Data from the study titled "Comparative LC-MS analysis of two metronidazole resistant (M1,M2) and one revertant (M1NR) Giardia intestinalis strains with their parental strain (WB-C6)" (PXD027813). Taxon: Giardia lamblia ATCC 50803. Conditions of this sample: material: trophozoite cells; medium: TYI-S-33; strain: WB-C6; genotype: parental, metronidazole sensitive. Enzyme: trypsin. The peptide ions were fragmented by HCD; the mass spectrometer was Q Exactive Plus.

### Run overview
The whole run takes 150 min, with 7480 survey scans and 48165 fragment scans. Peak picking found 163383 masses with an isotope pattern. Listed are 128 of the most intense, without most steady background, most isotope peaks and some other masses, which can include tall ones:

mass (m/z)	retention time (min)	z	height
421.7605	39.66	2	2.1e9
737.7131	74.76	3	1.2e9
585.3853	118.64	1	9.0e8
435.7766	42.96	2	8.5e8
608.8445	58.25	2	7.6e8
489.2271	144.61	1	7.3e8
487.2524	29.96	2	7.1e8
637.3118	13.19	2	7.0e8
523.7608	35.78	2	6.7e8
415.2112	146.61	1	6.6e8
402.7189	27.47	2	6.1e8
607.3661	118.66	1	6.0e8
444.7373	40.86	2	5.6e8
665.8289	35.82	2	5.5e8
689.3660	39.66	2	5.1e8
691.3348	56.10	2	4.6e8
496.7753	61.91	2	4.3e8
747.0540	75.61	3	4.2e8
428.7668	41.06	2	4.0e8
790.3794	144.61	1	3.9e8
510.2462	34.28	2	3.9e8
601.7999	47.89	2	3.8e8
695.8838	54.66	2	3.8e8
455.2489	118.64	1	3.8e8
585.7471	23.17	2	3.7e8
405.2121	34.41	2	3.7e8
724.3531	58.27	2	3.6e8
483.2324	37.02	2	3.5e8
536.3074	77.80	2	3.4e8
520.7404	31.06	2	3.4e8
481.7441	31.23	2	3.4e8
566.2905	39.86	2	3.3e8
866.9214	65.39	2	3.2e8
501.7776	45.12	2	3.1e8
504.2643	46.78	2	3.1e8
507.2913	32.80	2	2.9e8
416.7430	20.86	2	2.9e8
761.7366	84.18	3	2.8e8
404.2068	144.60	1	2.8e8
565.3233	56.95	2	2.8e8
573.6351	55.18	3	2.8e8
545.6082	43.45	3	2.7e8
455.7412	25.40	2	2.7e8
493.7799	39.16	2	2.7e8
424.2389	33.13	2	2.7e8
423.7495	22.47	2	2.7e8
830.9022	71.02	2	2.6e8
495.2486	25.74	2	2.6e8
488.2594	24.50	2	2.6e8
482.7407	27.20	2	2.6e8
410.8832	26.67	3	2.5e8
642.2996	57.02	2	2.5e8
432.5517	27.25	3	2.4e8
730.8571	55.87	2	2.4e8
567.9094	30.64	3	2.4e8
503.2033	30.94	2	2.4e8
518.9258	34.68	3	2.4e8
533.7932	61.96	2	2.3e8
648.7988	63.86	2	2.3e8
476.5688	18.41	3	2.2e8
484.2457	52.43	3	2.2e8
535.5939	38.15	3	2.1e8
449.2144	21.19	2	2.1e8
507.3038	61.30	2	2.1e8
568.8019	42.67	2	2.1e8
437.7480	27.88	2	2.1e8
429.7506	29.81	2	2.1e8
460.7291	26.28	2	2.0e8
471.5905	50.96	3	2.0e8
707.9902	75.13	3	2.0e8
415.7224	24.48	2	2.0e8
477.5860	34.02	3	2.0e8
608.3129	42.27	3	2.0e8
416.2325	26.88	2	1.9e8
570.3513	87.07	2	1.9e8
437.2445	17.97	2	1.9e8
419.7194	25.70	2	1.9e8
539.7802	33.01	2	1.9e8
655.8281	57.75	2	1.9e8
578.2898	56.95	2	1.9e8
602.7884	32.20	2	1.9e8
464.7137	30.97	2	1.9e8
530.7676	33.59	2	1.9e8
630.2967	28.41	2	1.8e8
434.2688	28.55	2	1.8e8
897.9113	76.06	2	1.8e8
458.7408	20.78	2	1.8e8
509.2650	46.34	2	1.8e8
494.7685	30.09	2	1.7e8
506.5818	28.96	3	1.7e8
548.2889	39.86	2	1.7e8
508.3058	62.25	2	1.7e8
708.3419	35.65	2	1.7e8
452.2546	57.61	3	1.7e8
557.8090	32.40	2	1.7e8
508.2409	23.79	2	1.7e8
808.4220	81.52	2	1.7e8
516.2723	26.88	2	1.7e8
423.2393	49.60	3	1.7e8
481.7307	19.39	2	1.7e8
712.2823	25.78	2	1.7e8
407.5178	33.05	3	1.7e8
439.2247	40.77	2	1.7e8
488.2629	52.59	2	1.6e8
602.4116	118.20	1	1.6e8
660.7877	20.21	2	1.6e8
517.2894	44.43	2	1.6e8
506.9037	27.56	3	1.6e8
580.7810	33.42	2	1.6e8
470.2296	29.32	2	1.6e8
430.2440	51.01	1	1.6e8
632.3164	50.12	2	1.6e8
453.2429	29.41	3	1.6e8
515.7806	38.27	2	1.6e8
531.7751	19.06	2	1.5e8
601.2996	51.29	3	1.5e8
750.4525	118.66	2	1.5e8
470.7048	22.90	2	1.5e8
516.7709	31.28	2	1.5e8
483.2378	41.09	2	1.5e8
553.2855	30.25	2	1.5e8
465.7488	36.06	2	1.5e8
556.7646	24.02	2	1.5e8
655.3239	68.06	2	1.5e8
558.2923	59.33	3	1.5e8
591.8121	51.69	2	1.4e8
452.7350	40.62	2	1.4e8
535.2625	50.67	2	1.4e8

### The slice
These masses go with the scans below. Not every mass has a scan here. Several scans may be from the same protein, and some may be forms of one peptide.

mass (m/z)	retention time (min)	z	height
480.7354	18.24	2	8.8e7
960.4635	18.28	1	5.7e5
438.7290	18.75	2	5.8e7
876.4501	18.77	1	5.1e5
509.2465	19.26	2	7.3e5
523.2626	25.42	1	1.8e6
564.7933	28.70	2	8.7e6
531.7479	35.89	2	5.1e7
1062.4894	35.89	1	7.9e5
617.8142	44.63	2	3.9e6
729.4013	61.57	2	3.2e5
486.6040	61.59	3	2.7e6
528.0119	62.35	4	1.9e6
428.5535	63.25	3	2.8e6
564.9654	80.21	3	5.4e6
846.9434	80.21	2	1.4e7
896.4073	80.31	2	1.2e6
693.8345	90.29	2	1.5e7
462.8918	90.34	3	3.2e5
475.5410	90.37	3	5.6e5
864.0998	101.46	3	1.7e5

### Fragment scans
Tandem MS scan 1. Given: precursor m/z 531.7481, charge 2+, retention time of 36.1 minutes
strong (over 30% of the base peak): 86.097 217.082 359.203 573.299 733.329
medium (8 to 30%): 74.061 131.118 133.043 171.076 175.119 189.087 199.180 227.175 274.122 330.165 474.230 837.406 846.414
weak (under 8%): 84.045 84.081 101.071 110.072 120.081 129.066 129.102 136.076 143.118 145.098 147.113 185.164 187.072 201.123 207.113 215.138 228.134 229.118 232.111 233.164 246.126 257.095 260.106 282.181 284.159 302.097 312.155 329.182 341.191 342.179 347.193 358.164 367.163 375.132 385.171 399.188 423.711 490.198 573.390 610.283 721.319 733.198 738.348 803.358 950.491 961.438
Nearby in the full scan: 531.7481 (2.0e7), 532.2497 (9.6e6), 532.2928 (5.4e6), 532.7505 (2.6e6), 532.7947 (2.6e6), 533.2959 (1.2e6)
Fragment matches:
y1 +R	175.119
y3 +PS	359.203
y4 +D	474.230
y5 +V	573.299
y6 +C[Carbamidomethyl]	733.329
y7 +L	846.414
y7^2+	423.711
y8 +D	961.438
b2 +TD	217.082
b3 +L	330.165
b4 +C[Carbamidomethyl]	490.198
y3-H2O	341.191
y3-NH3	342.179
y6-H2O^2+	358.164
b3-H2O	312.155
a1	74.061
a2	189.087
int. DL-CO	201.123
int. DL	229.118
int. C[Carbamidomethyl]V-CO	232.111
int. LC[Carbamidomethyl]-CO	246.126
int. C[Carbamidomethyl]V	260.106
int. LC[Carbamidomethyl]	274.122
int. C[Carbamidomethyl]VD	375.132
int. VDPS	399.188
imm L/I	86.097
imm C(cam)	133.043
Peptide: TDLC[Carbamidomethyl]VDPSR
Match probability: 0.99
Source protein: Elongation factor 2 (GL50803_0017570, A8BU59)

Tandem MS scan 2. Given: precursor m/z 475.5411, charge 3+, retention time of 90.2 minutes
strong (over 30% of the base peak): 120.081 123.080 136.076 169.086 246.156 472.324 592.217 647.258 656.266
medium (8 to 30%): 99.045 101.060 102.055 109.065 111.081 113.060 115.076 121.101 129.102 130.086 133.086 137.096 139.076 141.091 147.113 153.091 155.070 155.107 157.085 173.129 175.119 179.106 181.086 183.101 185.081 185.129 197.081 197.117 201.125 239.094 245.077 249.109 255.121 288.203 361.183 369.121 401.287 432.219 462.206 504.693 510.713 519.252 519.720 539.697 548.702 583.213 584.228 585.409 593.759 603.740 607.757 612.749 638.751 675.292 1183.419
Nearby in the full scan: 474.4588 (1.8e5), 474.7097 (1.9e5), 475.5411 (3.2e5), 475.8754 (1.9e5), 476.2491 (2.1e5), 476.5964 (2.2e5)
Fragment matches:
y1 +K	147.113
y4 +MFE[Cation:Ca]	592.217
y7^2+ +AFL	462.206
y8^2+ +D	519.720
y9^2+ +E	584.228
y10^2+ +G	612.749
y11^2+ +S	656.266
b2 +LS	201.125
y1-H2O	129.102
y1-NH3	130.086
y8-H2O^2+	510.713
y10-H2O^2+	603.740
y11-H2O^2+	647.258
a2	173.129
imm E	102.055
imm F	120.081
Peptide: LSGEDAFLMFEK + a calcium ion in place of two protons (+37.947 Da) (site open)
Match probability: 0.90
Source protein: Elongation factor 2 (GL50803_0017570, A8BU59)

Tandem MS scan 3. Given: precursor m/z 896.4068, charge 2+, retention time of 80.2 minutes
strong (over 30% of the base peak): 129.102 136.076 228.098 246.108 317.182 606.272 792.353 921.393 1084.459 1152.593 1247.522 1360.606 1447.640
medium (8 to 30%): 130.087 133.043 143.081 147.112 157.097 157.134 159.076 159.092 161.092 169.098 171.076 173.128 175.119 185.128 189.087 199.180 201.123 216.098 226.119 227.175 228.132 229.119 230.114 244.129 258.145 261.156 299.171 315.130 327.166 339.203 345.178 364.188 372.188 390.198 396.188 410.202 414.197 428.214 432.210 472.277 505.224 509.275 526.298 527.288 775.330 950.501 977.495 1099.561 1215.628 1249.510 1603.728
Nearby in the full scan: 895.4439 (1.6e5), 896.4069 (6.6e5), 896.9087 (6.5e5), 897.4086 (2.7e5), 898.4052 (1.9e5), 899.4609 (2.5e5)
Fragment matches:
y1 +K	147.112
y2 +N	261.156
y3 +E	390.198
y4 +D	505.224
y5 +T	606.272
y6 +W	792.353
y7 +E	921.393
y8 +Y	1084.459
y9 +Y	1247.522
y10 +L	1360.606
y11 +S	1447.640
y13 +GV	1603.728
b2 +ST	189.087
b3 +G	246.108
b4 +V	345.178
b5 +S	432.210
y1-H2O	129.102
y1-NH3	130.087
y2-NH3	244.129
y3-H2O	372.188
y6-NH3	775.330
b2-H2O	171.076
b3-H2O	228.098
b4-H2O	327.166
b5-H2O	414.197
b6-H2O	527.288
a2	161.092
a4	317.182
int. GV	157.097
int. TG	159.076
int. SL-CO	173.128
int. SL	201.123
int. TGV	258.145
int. SLY	364.188
imm Y	136.076
imm W	159.092
Peptide: STGVSLYYEWTDENK
Match probability: 0.99
Source protein: Elongation factor 2 (GL50803_0017570, A8BU59)

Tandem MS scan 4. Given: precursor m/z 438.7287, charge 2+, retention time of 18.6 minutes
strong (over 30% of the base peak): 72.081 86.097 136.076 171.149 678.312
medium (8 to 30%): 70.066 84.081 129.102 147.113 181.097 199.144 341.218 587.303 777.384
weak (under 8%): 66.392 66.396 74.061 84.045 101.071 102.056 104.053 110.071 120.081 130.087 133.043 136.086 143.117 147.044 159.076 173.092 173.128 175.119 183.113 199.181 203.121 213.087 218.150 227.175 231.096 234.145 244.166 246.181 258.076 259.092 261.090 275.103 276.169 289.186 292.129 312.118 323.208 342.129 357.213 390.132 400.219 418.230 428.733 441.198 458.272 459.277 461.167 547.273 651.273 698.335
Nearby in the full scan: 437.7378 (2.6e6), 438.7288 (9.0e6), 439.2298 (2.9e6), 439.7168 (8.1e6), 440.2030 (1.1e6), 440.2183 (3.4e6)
Fragment matches:
y1 +K	147.113
y2 +A	218.150
y3 +A	289.186
y4 +E	418.230
y5 +E	547.273
y6 +M	678.312
y7 +V	777.384
b2 +VV	199.144
y1-H2O	129.102
y1-NH3	130.087
y4-H2O	400.219
a2	171.149
int. EE-CO	231.096
int. EE	259.092
int. ME	261.090
int. MEE	390.132
int. MEEA	461.167
imm V	72.081
imm E-H2O	84.045
imm K-NH3	84.081
imm E	102.056
imm M	104.053
Peptide: VVMEEAAK
Match probability: 0.99
Source protein: Elongation factor 2 (GL50803_0017570, A8BU59)

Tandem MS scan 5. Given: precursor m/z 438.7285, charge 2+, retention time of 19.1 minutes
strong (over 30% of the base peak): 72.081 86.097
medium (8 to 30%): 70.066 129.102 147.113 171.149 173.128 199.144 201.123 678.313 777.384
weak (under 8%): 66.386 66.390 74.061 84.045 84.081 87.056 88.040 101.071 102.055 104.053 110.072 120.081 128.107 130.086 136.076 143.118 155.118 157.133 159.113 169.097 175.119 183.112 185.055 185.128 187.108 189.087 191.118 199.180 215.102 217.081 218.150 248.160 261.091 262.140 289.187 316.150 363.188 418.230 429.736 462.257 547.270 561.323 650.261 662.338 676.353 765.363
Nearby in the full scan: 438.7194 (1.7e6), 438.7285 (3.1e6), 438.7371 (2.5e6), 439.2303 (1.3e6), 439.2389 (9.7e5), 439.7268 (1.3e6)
The same precursor as scan 4. Recurring here: scan 4's b2, y1, y2, y3, y4, y5, y6 and y7.
Fragment matches:
y1 +K	147.113
y2 +A	218.150
y3 +A	289.187
y4 +E	418.230
y5 +E	547.270
y6 +M	678.313
y7 +V	777.384
b2 +VV	199.144
y1-H2O	129.102
y1-NH3	130.086
y2-NH3	201.123
a2	171.149
int. ME	261.091
imm V	72.081
imm E-H2O	84.045
imm K-NH3	84.081
imm E	102.055
imm M	104.053
Peptide: VVMEEAAK
Match probability: 0.99
Source protein: Elongation factor 2 (GL50803_0017570, A8BU59)
Likely also present: VTDVVDTK/2 at m/z 438.74, with y2 248.160, b3 316.150, y3 363.188, y4 462.257, y5 561.323, y6 676.353

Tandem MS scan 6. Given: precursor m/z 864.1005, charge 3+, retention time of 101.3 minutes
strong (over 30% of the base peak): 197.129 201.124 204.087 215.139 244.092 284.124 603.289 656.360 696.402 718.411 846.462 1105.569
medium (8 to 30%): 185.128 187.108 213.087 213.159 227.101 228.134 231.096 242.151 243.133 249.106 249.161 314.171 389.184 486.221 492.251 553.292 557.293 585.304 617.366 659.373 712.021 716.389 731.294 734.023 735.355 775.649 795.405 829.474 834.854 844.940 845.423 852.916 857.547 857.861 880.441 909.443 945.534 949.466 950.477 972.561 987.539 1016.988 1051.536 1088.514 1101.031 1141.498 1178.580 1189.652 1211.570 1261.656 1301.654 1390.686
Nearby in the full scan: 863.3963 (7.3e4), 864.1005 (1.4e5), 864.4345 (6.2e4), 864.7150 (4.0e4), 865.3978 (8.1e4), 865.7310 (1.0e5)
Fragment matches:
y5	617.366
y6 +T	718.411
y7 +Q	846.462
y8 +V	945.534
y9 +C[Carbamidomethyl]	1105.569
y9^2+	553.292
y11 +GV	1261.656
y12 +E	1390.686
b2 +VT	201.124
b6	557.293
b7 +V	656.360
int. GAL	242.151
int. DGA	244.092
int. VVD	314.171
Peptide: VTDGALVVVDC[Carbamidomethyl]AEGVC[Carbamidomethyl]VQTETVLR
Match probability: 0.90
Source protein: Elongation factor 2 (GL50803_0017570, A8BU59)

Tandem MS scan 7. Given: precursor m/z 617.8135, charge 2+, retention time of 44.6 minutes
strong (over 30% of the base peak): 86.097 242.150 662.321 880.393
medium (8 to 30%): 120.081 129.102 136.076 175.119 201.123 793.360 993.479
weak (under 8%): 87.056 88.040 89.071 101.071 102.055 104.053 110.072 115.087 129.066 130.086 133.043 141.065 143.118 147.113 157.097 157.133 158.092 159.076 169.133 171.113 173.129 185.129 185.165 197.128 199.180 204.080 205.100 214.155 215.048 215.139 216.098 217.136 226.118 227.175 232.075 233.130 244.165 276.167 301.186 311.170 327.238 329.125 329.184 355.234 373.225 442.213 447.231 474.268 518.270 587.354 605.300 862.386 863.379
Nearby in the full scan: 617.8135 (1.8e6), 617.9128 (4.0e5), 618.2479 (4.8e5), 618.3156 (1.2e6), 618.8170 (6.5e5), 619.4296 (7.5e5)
Fragment matches:
y1 +R	175.119
y2 +T	276.167
y4 +GN	447.231
y5 +A	518.270
y6 +S	605.300
y7 +G	662.321
y8 +M	793.360
y9 +S	880.393
y10 +I	993.479
b2 +AG	129.066
b3 +I	242.150
b4 +I	355.234
y1-NH3	158.092
y9-H2O	862.386
a2	101.071
a3	214.155
a4	327.238
int. SA-H2O	141.065
int. GI-CO	143.118
int. SA	159.076
int. GI	171.113
int. IS-CO	173.129
int. II-CO	199.180
int. IS	201.123
int. NT	216.098
int. II	227.175
imm L/I	86.097
imm N	87.056
imm M	104.053
Peptide: AGIISMGSAGNTR
Match probability: 0.99
Source protein: Elongation factor 2 (GL50803_0017570, A8BU59)

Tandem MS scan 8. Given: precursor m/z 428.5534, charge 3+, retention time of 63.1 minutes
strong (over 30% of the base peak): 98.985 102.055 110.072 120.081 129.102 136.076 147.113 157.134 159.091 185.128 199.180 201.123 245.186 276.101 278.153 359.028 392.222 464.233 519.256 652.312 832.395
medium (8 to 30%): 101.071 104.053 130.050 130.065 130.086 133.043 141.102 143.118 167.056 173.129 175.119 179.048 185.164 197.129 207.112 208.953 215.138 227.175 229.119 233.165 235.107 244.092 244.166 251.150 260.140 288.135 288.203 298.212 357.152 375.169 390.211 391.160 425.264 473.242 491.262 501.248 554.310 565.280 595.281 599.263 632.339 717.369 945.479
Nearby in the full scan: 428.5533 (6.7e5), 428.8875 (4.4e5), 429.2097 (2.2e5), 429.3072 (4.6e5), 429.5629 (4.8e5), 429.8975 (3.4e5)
Fragment matches:
y1 +K	147.113
y2 +M	278.153
y3 +W	464.233
y4 +T	565.280
y5 +S	652.312
b4	390.211
b5 +E	519.256
b6 +L	632.339
y1-H2O	129.102
y1-NH3	130.086
b5-H2O	501.248
a5	491.262
int. GGE	244.092
int. STW	375.169
int. FGGE	391.160
imm E	102.055
imm M	104.053
imm F	120.081
imm W	159.091
Peptide: KFGGELSTWMK
Match probability: 0.99
Source protein: Elongation factor 2 (GL50803_0017570, A8BU59)

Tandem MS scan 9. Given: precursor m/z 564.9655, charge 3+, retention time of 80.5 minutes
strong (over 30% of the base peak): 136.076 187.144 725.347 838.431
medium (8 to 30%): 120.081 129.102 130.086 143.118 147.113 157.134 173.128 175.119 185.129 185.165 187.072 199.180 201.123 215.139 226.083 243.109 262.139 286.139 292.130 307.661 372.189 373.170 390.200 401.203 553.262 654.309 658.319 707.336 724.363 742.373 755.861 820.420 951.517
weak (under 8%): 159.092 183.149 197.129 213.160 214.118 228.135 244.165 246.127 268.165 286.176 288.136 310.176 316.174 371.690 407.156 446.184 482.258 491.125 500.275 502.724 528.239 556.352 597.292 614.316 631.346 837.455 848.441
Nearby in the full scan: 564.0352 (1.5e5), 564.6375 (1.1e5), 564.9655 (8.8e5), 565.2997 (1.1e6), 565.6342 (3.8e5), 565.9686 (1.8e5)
Fragment matches:
y1 +K	147.113
y2 +D	262.139
y3 +Q	390.200
y4 +Y	553.262
y5 +T	654.309
y6 +A	725.347
y7 +I	838.431
y8 +L	951.517
b2 +TI	215.139
b4 +GE	401.203
b5 +V	500.275
b6 +N	614.316
b7 +Q	742.373
y1-H2O	129.102
y1-NH3	130.086
y3-H2O	372.189
y3-NH3	373.170
y6-H2O	707.336
y7-H2O	820.420
b2-H2O	197.129
b5-H2O	482.258
b6-NH3	597.292
b7-H2O	724.363
a2	187.144
a3	244.165
int. IA-CO	157.134
int. IA	185.129
int. GE	187.072
int. VN	214.118
int. NQ	243.109
int. IAT-H2O	268.165
int. GEV	286.139
int. IAT	286.176
int. YQ	292.130
int. YQD	407.156
imm Y	136.076
Peptide: TIGEVNQLIATYQDK
Match probability: 0.99
Source protein: Elongation factor 2 (GL50803_0017570, A8BU59)

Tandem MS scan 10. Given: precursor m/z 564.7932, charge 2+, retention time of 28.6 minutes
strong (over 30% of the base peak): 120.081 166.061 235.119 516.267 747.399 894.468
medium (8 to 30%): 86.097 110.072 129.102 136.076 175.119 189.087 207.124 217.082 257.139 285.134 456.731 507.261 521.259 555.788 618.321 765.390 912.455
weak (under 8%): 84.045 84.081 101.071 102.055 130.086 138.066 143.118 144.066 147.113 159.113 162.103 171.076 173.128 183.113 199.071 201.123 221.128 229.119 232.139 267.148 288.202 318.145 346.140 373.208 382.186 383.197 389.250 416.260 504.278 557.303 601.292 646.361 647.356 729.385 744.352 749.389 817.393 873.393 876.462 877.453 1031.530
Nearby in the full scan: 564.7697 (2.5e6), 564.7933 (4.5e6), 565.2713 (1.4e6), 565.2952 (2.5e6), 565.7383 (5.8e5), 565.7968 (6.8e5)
Fragment matches:
y1 +R	175.119
y2 +I	288.202
y3 +Q	416.260
y6 +TTE	747.399
y7 +F	894.468
y8 +H	1031.530
y8^2+	516.267
b2 +PH	235.119
b3 +F	382.186
y6-H2O	729.385
y7-H2O	876.462
y8-H2O^2+	507.261
a2	207.124
precursor-H2O^2+	555.788
int. HF-CO	257.139
int. HF	285.134
imm E-H2O	84.045
imm L/I	86.097
imm Q	101.071
imm E	102.055
imm H	110.072
imm F	120.081
Peptide: PHFTTEQIR
Match probability: 0.99
Source protein: Elongation factor 2 (GL50803_0017570, A8BU59)
Likely also present: DTFFNDNKK/2 at m/z 564.77, with y1 147.113, b2 217.082, y3 389.250, y4 504.278, y5 618.321, y6 765.390, y7 912.455

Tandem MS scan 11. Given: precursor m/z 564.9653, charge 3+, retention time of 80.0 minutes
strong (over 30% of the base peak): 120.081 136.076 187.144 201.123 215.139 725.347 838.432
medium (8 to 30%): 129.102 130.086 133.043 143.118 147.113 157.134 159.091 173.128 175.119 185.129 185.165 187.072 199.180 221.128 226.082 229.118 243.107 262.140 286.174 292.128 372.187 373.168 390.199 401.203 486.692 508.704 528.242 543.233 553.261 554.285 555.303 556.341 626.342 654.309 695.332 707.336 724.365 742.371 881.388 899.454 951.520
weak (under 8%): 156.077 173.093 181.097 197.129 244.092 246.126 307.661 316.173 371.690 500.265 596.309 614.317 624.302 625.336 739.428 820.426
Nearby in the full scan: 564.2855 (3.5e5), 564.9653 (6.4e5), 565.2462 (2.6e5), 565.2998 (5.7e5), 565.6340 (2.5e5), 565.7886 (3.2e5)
The same precursor as scan 9. Recurring here: that scan's y1, y2, y3, y4, y5, y6, y7 and y8.
Fragment matches:
y1 +K	147.113
y2 +D	262.140
y3 +Q	390.199
y4 +Y	553.261
y5 +T	654.309
y6 +A	725.347
y7 +I	838.432
y8 +L	951.520
b2 +TI	215.139
b4 +GE	401.203
b6 +VN	614.317
b7 +Q	742.371
y1-H2O	129.102
y1-NH3	130.086
y3-H2O	372.187
y3-NH3	373.168
y6-H2O	707.336
y7-H2O	820.426
b2-H2O	197.129
b6-H2O	596.309
b7-H2O	724.365
a2	187.144
int. IA-CO	157.134
int. AT	173.093
int. IA	185.129
int. GE	187.072
int. EV-CO	201.123
int. EV	229.118
int. NQ	243.107
int. QD	244.092
int. IAT	286.174
int. YQ	292.128
imm Y	136.076
Peptide: TIGEVNQLIATYQDK
Match probability: 0.99
Source protein: Elongation factor 2 (GL50803_0017570, A8BU59)

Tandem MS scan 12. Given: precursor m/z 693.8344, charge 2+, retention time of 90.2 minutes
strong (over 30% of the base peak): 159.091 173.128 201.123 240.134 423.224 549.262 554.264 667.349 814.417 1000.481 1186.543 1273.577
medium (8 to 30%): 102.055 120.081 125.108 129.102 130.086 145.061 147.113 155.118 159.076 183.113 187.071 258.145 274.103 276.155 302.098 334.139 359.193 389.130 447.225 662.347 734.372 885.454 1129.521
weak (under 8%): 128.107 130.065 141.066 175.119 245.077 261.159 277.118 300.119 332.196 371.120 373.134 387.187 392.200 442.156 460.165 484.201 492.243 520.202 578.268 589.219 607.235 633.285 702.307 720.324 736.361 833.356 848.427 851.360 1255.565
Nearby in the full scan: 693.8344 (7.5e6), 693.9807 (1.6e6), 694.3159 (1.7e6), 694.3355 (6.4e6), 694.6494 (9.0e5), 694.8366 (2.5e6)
Against scan 2, this peptide measures about 37.95 Da lighter. Recurring here: that scan's b2 and y1. Moved by the same mass: scan 2's y4 to 554.264.
Fragment matches:
y1 +K	147.113
y2 +E	276.155
y3 +F	423.224
y4 +M	554.264
y5 +L	667.349
y6 +F	814.417
y7 +A	885.454
y8 +D	1000.481
y9 +E	1129.521
y10 +G	1186.543
y11 +S	1273.577
b2 +LS	201.123
b3 +G	258.145
b4 +E	387.187
b7 +DAF	720.324
y1-H2O	129.102
y1-NH3	130.086
y11-H2O	1255.565
b2-H2O	183.113
b3-H2O	240.134
b5-H2O	484.201
b7-H2O	702.307
a2	173.128
a4	359.193
int. SG	145.061
int. GE-CO	159.076
int. GE	187.071
int. ED	245.077
int. FL	261.159
int. SGE	274.103
int. FE	277.118
int. GED	302.098
int. AFL	332.196
int. DAF	334.139
int. GEDA	373.134
int. SGED	389.130
int. FLM	392.200
int. DAFL	447.225
imm E	102.055
imm F	120.081
Peptide: LSGEDAFLMFEK
Match probability: 0.99
Source protein: Elongation factor 2 (GL50803_0017570, A8BU59)

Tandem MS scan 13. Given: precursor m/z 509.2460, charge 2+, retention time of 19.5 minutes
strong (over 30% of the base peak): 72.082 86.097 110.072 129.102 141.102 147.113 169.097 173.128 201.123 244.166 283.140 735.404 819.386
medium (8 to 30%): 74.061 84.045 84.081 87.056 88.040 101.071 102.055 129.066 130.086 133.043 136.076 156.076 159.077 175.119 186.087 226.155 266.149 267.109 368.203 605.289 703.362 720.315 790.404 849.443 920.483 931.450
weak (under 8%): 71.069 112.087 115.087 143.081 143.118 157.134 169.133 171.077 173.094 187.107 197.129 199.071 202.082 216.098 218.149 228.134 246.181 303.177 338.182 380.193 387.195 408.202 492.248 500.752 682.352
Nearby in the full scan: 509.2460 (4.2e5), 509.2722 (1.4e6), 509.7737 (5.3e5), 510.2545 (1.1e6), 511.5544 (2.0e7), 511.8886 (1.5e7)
Fragment matches:
y1 +K	147.113
y2 +V	246.181
y6	703.362
b1 +[Carbamidomethyl]-A	129.066
b2 +G	186.087
y1-H2O	129.102
y1-NH3	130.086
a1	101.071
imm V	72.082
imm E-H2O	84.045
imm K-NH3	84.081
imm N	87.056
imm D	88.040
imm E	102.055
Peptide: [Carbamidomethyl]-AGENVEDVK
Match probability: 0.20
Other candidates: AGE[Carbamidomethyl]NVEDVK (confidence 0.15)
Source protein: Elongation factor 2 (GL50803_0017570, A8BU59), if the peptide is right

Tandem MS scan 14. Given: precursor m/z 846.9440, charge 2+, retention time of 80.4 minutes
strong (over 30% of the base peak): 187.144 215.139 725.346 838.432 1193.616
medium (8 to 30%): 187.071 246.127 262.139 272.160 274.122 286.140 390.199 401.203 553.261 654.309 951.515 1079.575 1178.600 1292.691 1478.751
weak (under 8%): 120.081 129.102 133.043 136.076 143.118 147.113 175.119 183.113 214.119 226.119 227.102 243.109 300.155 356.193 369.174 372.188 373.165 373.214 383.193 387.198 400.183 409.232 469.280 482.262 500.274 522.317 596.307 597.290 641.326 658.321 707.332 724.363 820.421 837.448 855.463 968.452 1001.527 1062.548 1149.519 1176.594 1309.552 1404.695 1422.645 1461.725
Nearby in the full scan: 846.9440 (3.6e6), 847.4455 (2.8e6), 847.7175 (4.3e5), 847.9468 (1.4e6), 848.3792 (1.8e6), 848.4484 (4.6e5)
The same neutral mass as scan 11, at another charge and at about the same time. The peaks in common include scan 11's y1, y2, y3, y4, y5, y6, y7 and y8.
Fragment matches:
y1 +K	147.113
y2 +D	262.139
y3 +Q	390.199
y4 +Y	553.261
y5 +T	654.309
y6 +A	725.346
y7 +I	838.432
y8 +L	951.515
y9 +Q	1079.575
y10 +N	1193.616
y11 +V	1292.691
y13 +GE	1478.751
b2 +TI	215.139
b3 +G	272.160
b4 +E	401.203
b5 +V	500.274
b8 +NQL	855.463
y1-H2O	129.102
y3-H2O	372.188
y6-H2O	707.332
y7-H2O	820.421
y9-NH3	1062.548
y10-NH3	1176.594
y12-NH3	1404.695
y13-NH3	1461.725
b4-H2O	383.193
b5-H2O	482.262
b6-H2O	596.307
b6-NH3	597.290
b7-H2O	724.363
b8-H2O	837.448
a2	187.144
int. GE	187.071
int. VN	214.119
int. NQ	243.109
int. GEV	286.140
int. IGE	300.155
int. NQL	356.193
int. GEVN	400.183
int. NQLI	469.280
imm Y	136.076
Peptide: TIGEVNQLIATYQDK
Match probability: 0.99
Source protein: Elongation factor 2 (GL50803_0017570, A8BU59)

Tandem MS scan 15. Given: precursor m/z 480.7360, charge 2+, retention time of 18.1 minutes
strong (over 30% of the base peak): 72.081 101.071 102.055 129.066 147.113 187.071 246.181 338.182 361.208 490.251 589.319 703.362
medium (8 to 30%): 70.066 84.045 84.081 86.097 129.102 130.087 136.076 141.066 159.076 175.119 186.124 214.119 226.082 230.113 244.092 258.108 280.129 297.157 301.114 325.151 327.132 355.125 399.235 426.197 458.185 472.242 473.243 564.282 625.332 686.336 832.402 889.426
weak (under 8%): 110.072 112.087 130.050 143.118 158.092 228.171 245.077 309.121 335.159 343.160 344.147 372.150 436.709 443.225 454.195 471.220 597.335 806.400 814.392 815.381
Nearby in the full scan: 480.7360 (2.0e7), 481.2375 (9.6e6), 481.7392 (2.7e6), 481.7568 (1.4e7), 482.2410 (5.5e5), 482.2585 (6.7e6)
Fragment matches:
y1 +K	147.113
y2 +V	246.181
y3 +D	361.208
y4 +E	490.251
y5 +V	589.319
y6 +N	703.362
y7 +E	832.402
y8 +G	889.426
b2 +AG	129.066
b3 +E	258.108
b4 +N	372.150
b5 +V	471.220
y1-H2O	129.102
y1-NH3	130.087
y2-H2O	228.171
y4-H2O	472.242
y6-NH3	686.336
y7-H2O	814.392
y7-NH3	815.381
b4-NH3	355.125
b5-NH3	454.195
a2	101.071
a3	230.113
a5	443.225
int. GE-CO	159.076
int. NV-CO	186.124
int. GE	187.071
int. NV	214.119
int. EN-H2O	226.082
int. EN	244.092
int. ED	245.077
int. GEN	301.114
int. ENV-H2O	325.151
int. ENV	343.160
int. VED	344.147
int. NVED	458.185
imm V	72.081
imm E-H2O	84.045
imm K-NH3	84.081
imm E	102.055
Peptide: AGENVEDVK
Match probability: 0.99
Source protein: Elongation factor 2 (GL50803_0017570, A8BU59)

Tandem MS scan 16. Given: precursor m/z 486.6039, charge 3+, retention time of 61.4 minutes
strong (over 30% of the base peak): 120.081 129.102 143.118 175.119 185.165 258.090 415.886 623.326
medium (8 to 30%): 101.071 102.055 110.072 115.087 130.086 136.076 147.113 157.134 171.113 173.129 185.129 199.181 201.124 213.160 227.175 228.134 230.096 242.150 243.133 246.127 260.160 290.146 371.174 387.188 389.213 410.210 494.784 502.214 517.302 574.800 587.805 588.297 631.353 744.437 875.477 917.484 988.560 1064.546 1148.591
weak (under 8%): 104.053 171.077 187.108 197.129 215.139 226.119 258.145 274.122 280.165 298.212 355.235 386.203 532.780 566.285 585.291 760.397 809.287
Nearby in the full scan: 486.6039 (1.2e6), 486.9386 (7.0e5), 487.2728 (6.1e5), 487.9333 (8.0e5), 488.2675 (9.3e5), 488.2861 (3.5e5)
Fragment matches:
y1 +R	175.119
y2 +D	290.146
y3 +V	389.213
y5 +NK	631.353
y6 +L	744.437
y7 +M	875.477
y8 +L	988.560
y8^2+	494.784
y9 +C[Carbamidomethyl]	1148.591
y9^2+	574.800
y10^2+ +P	623.326
y10^3+	415.886
b2 +VI	213.160
y9-NH3^2+	566.285
a2	185.165
int. IPC[Carbamidomethyl]	371.174
int. PC[Carbamidomethyl]LM	502.214
imm M	104.053
Peptide: VIPC[Carbamidomethyl]LMLNKVDR
Match probability: 0.99
Source protein: Elongation factor 2 (GL50803_0017570, A8BU59)

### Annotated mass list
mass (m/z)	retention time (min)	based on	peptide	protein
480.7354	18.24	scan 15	AGENVEDVK	Elongation factor 2 (A8BU59)
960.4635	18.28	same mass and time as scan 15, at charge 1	AGENVEDVK	Elongation factor 2 (A8BU59)
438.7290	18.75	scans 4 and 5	VVMEEAAK	Elongation factor 2 (A8BU59)
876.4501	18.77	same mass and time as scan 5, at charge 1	VVMEEAAK	Elongation factor 2 (A8BU59)
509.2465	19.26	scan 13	[Carbamidomethyl]-AGENVEDVK (only a guess)	Elongation factor 2 (A8BU59), if the peptide is right
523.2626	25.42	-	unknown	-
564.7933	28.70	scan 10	PHFTTEQIR	Elongation factor 2 (A8BU59)
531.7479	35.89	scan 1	TDLC[Carbamidomethyl]VDPSR	Elongation factor 2 (A8BU59)
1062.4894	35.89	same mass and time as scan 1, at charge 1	TDLC[Carbamidomethyl]VDPSR	Elongation factor 2 (A8BU59)
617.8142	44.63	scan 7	AGIISMGSAGNTR	Elongation factor 2 (A8BU59)
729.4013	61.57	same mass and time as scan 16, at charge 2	VIPC[Carbamidomethyl]LMLNKVDR	Elongation factor 2 (A8BU59)
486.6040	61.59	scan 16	VIPC[Carbamidomethyl]LMLNKVDR	Elongation factor 2 (A8BU59)
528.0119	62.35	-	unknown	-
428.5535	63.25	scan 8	KFGGELSTWMK	Elongation factor 2 (A8BU59)
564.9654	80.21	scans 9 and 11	TIGEVNQLIATYQDK	Elongation factor 2 (A8BU59)
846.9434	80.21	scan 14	TIGEVNQLIATYQDK	Elongation factor 2 (A8BU59)
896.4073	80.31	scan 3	STGVSLYYEWTDENK	Elongation factor 2 (A8BU59)
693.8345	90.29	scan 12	LSGEDAFLMFEK	Elongation factor 2 (A8BU59)
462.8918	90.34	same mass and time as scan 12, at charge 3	LSGEDAFLMFEK	Elongation factor 2 (A8BU59)
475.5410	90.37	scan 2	LSGEDAFLMFEK + a calcium ion in place of two protons (+37.947 Da) (site open)	Elongation factor 2 (A8BU59)
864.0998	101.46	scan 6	VTDGALVVVDC[Carbamidomethyl]AEGVC[Carbamidomethyl]VQTETVLR	Elongation factor 2 (A8BU59)

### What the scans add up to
- Scans 1, 2, 3, 4, 5, 6, 7, 8, 9, 10, 11, 12, 14, 15 and 16: 11 peptides of Elongation factor 2 (GL50803_0017570, A8BU59). These scans cover residues 2-10, 43-55, 72-94, 103-111, 156-179, 186-197, 204-230, 246-254 and 280-290 of its 898 residues. Scan 13 may belong here too.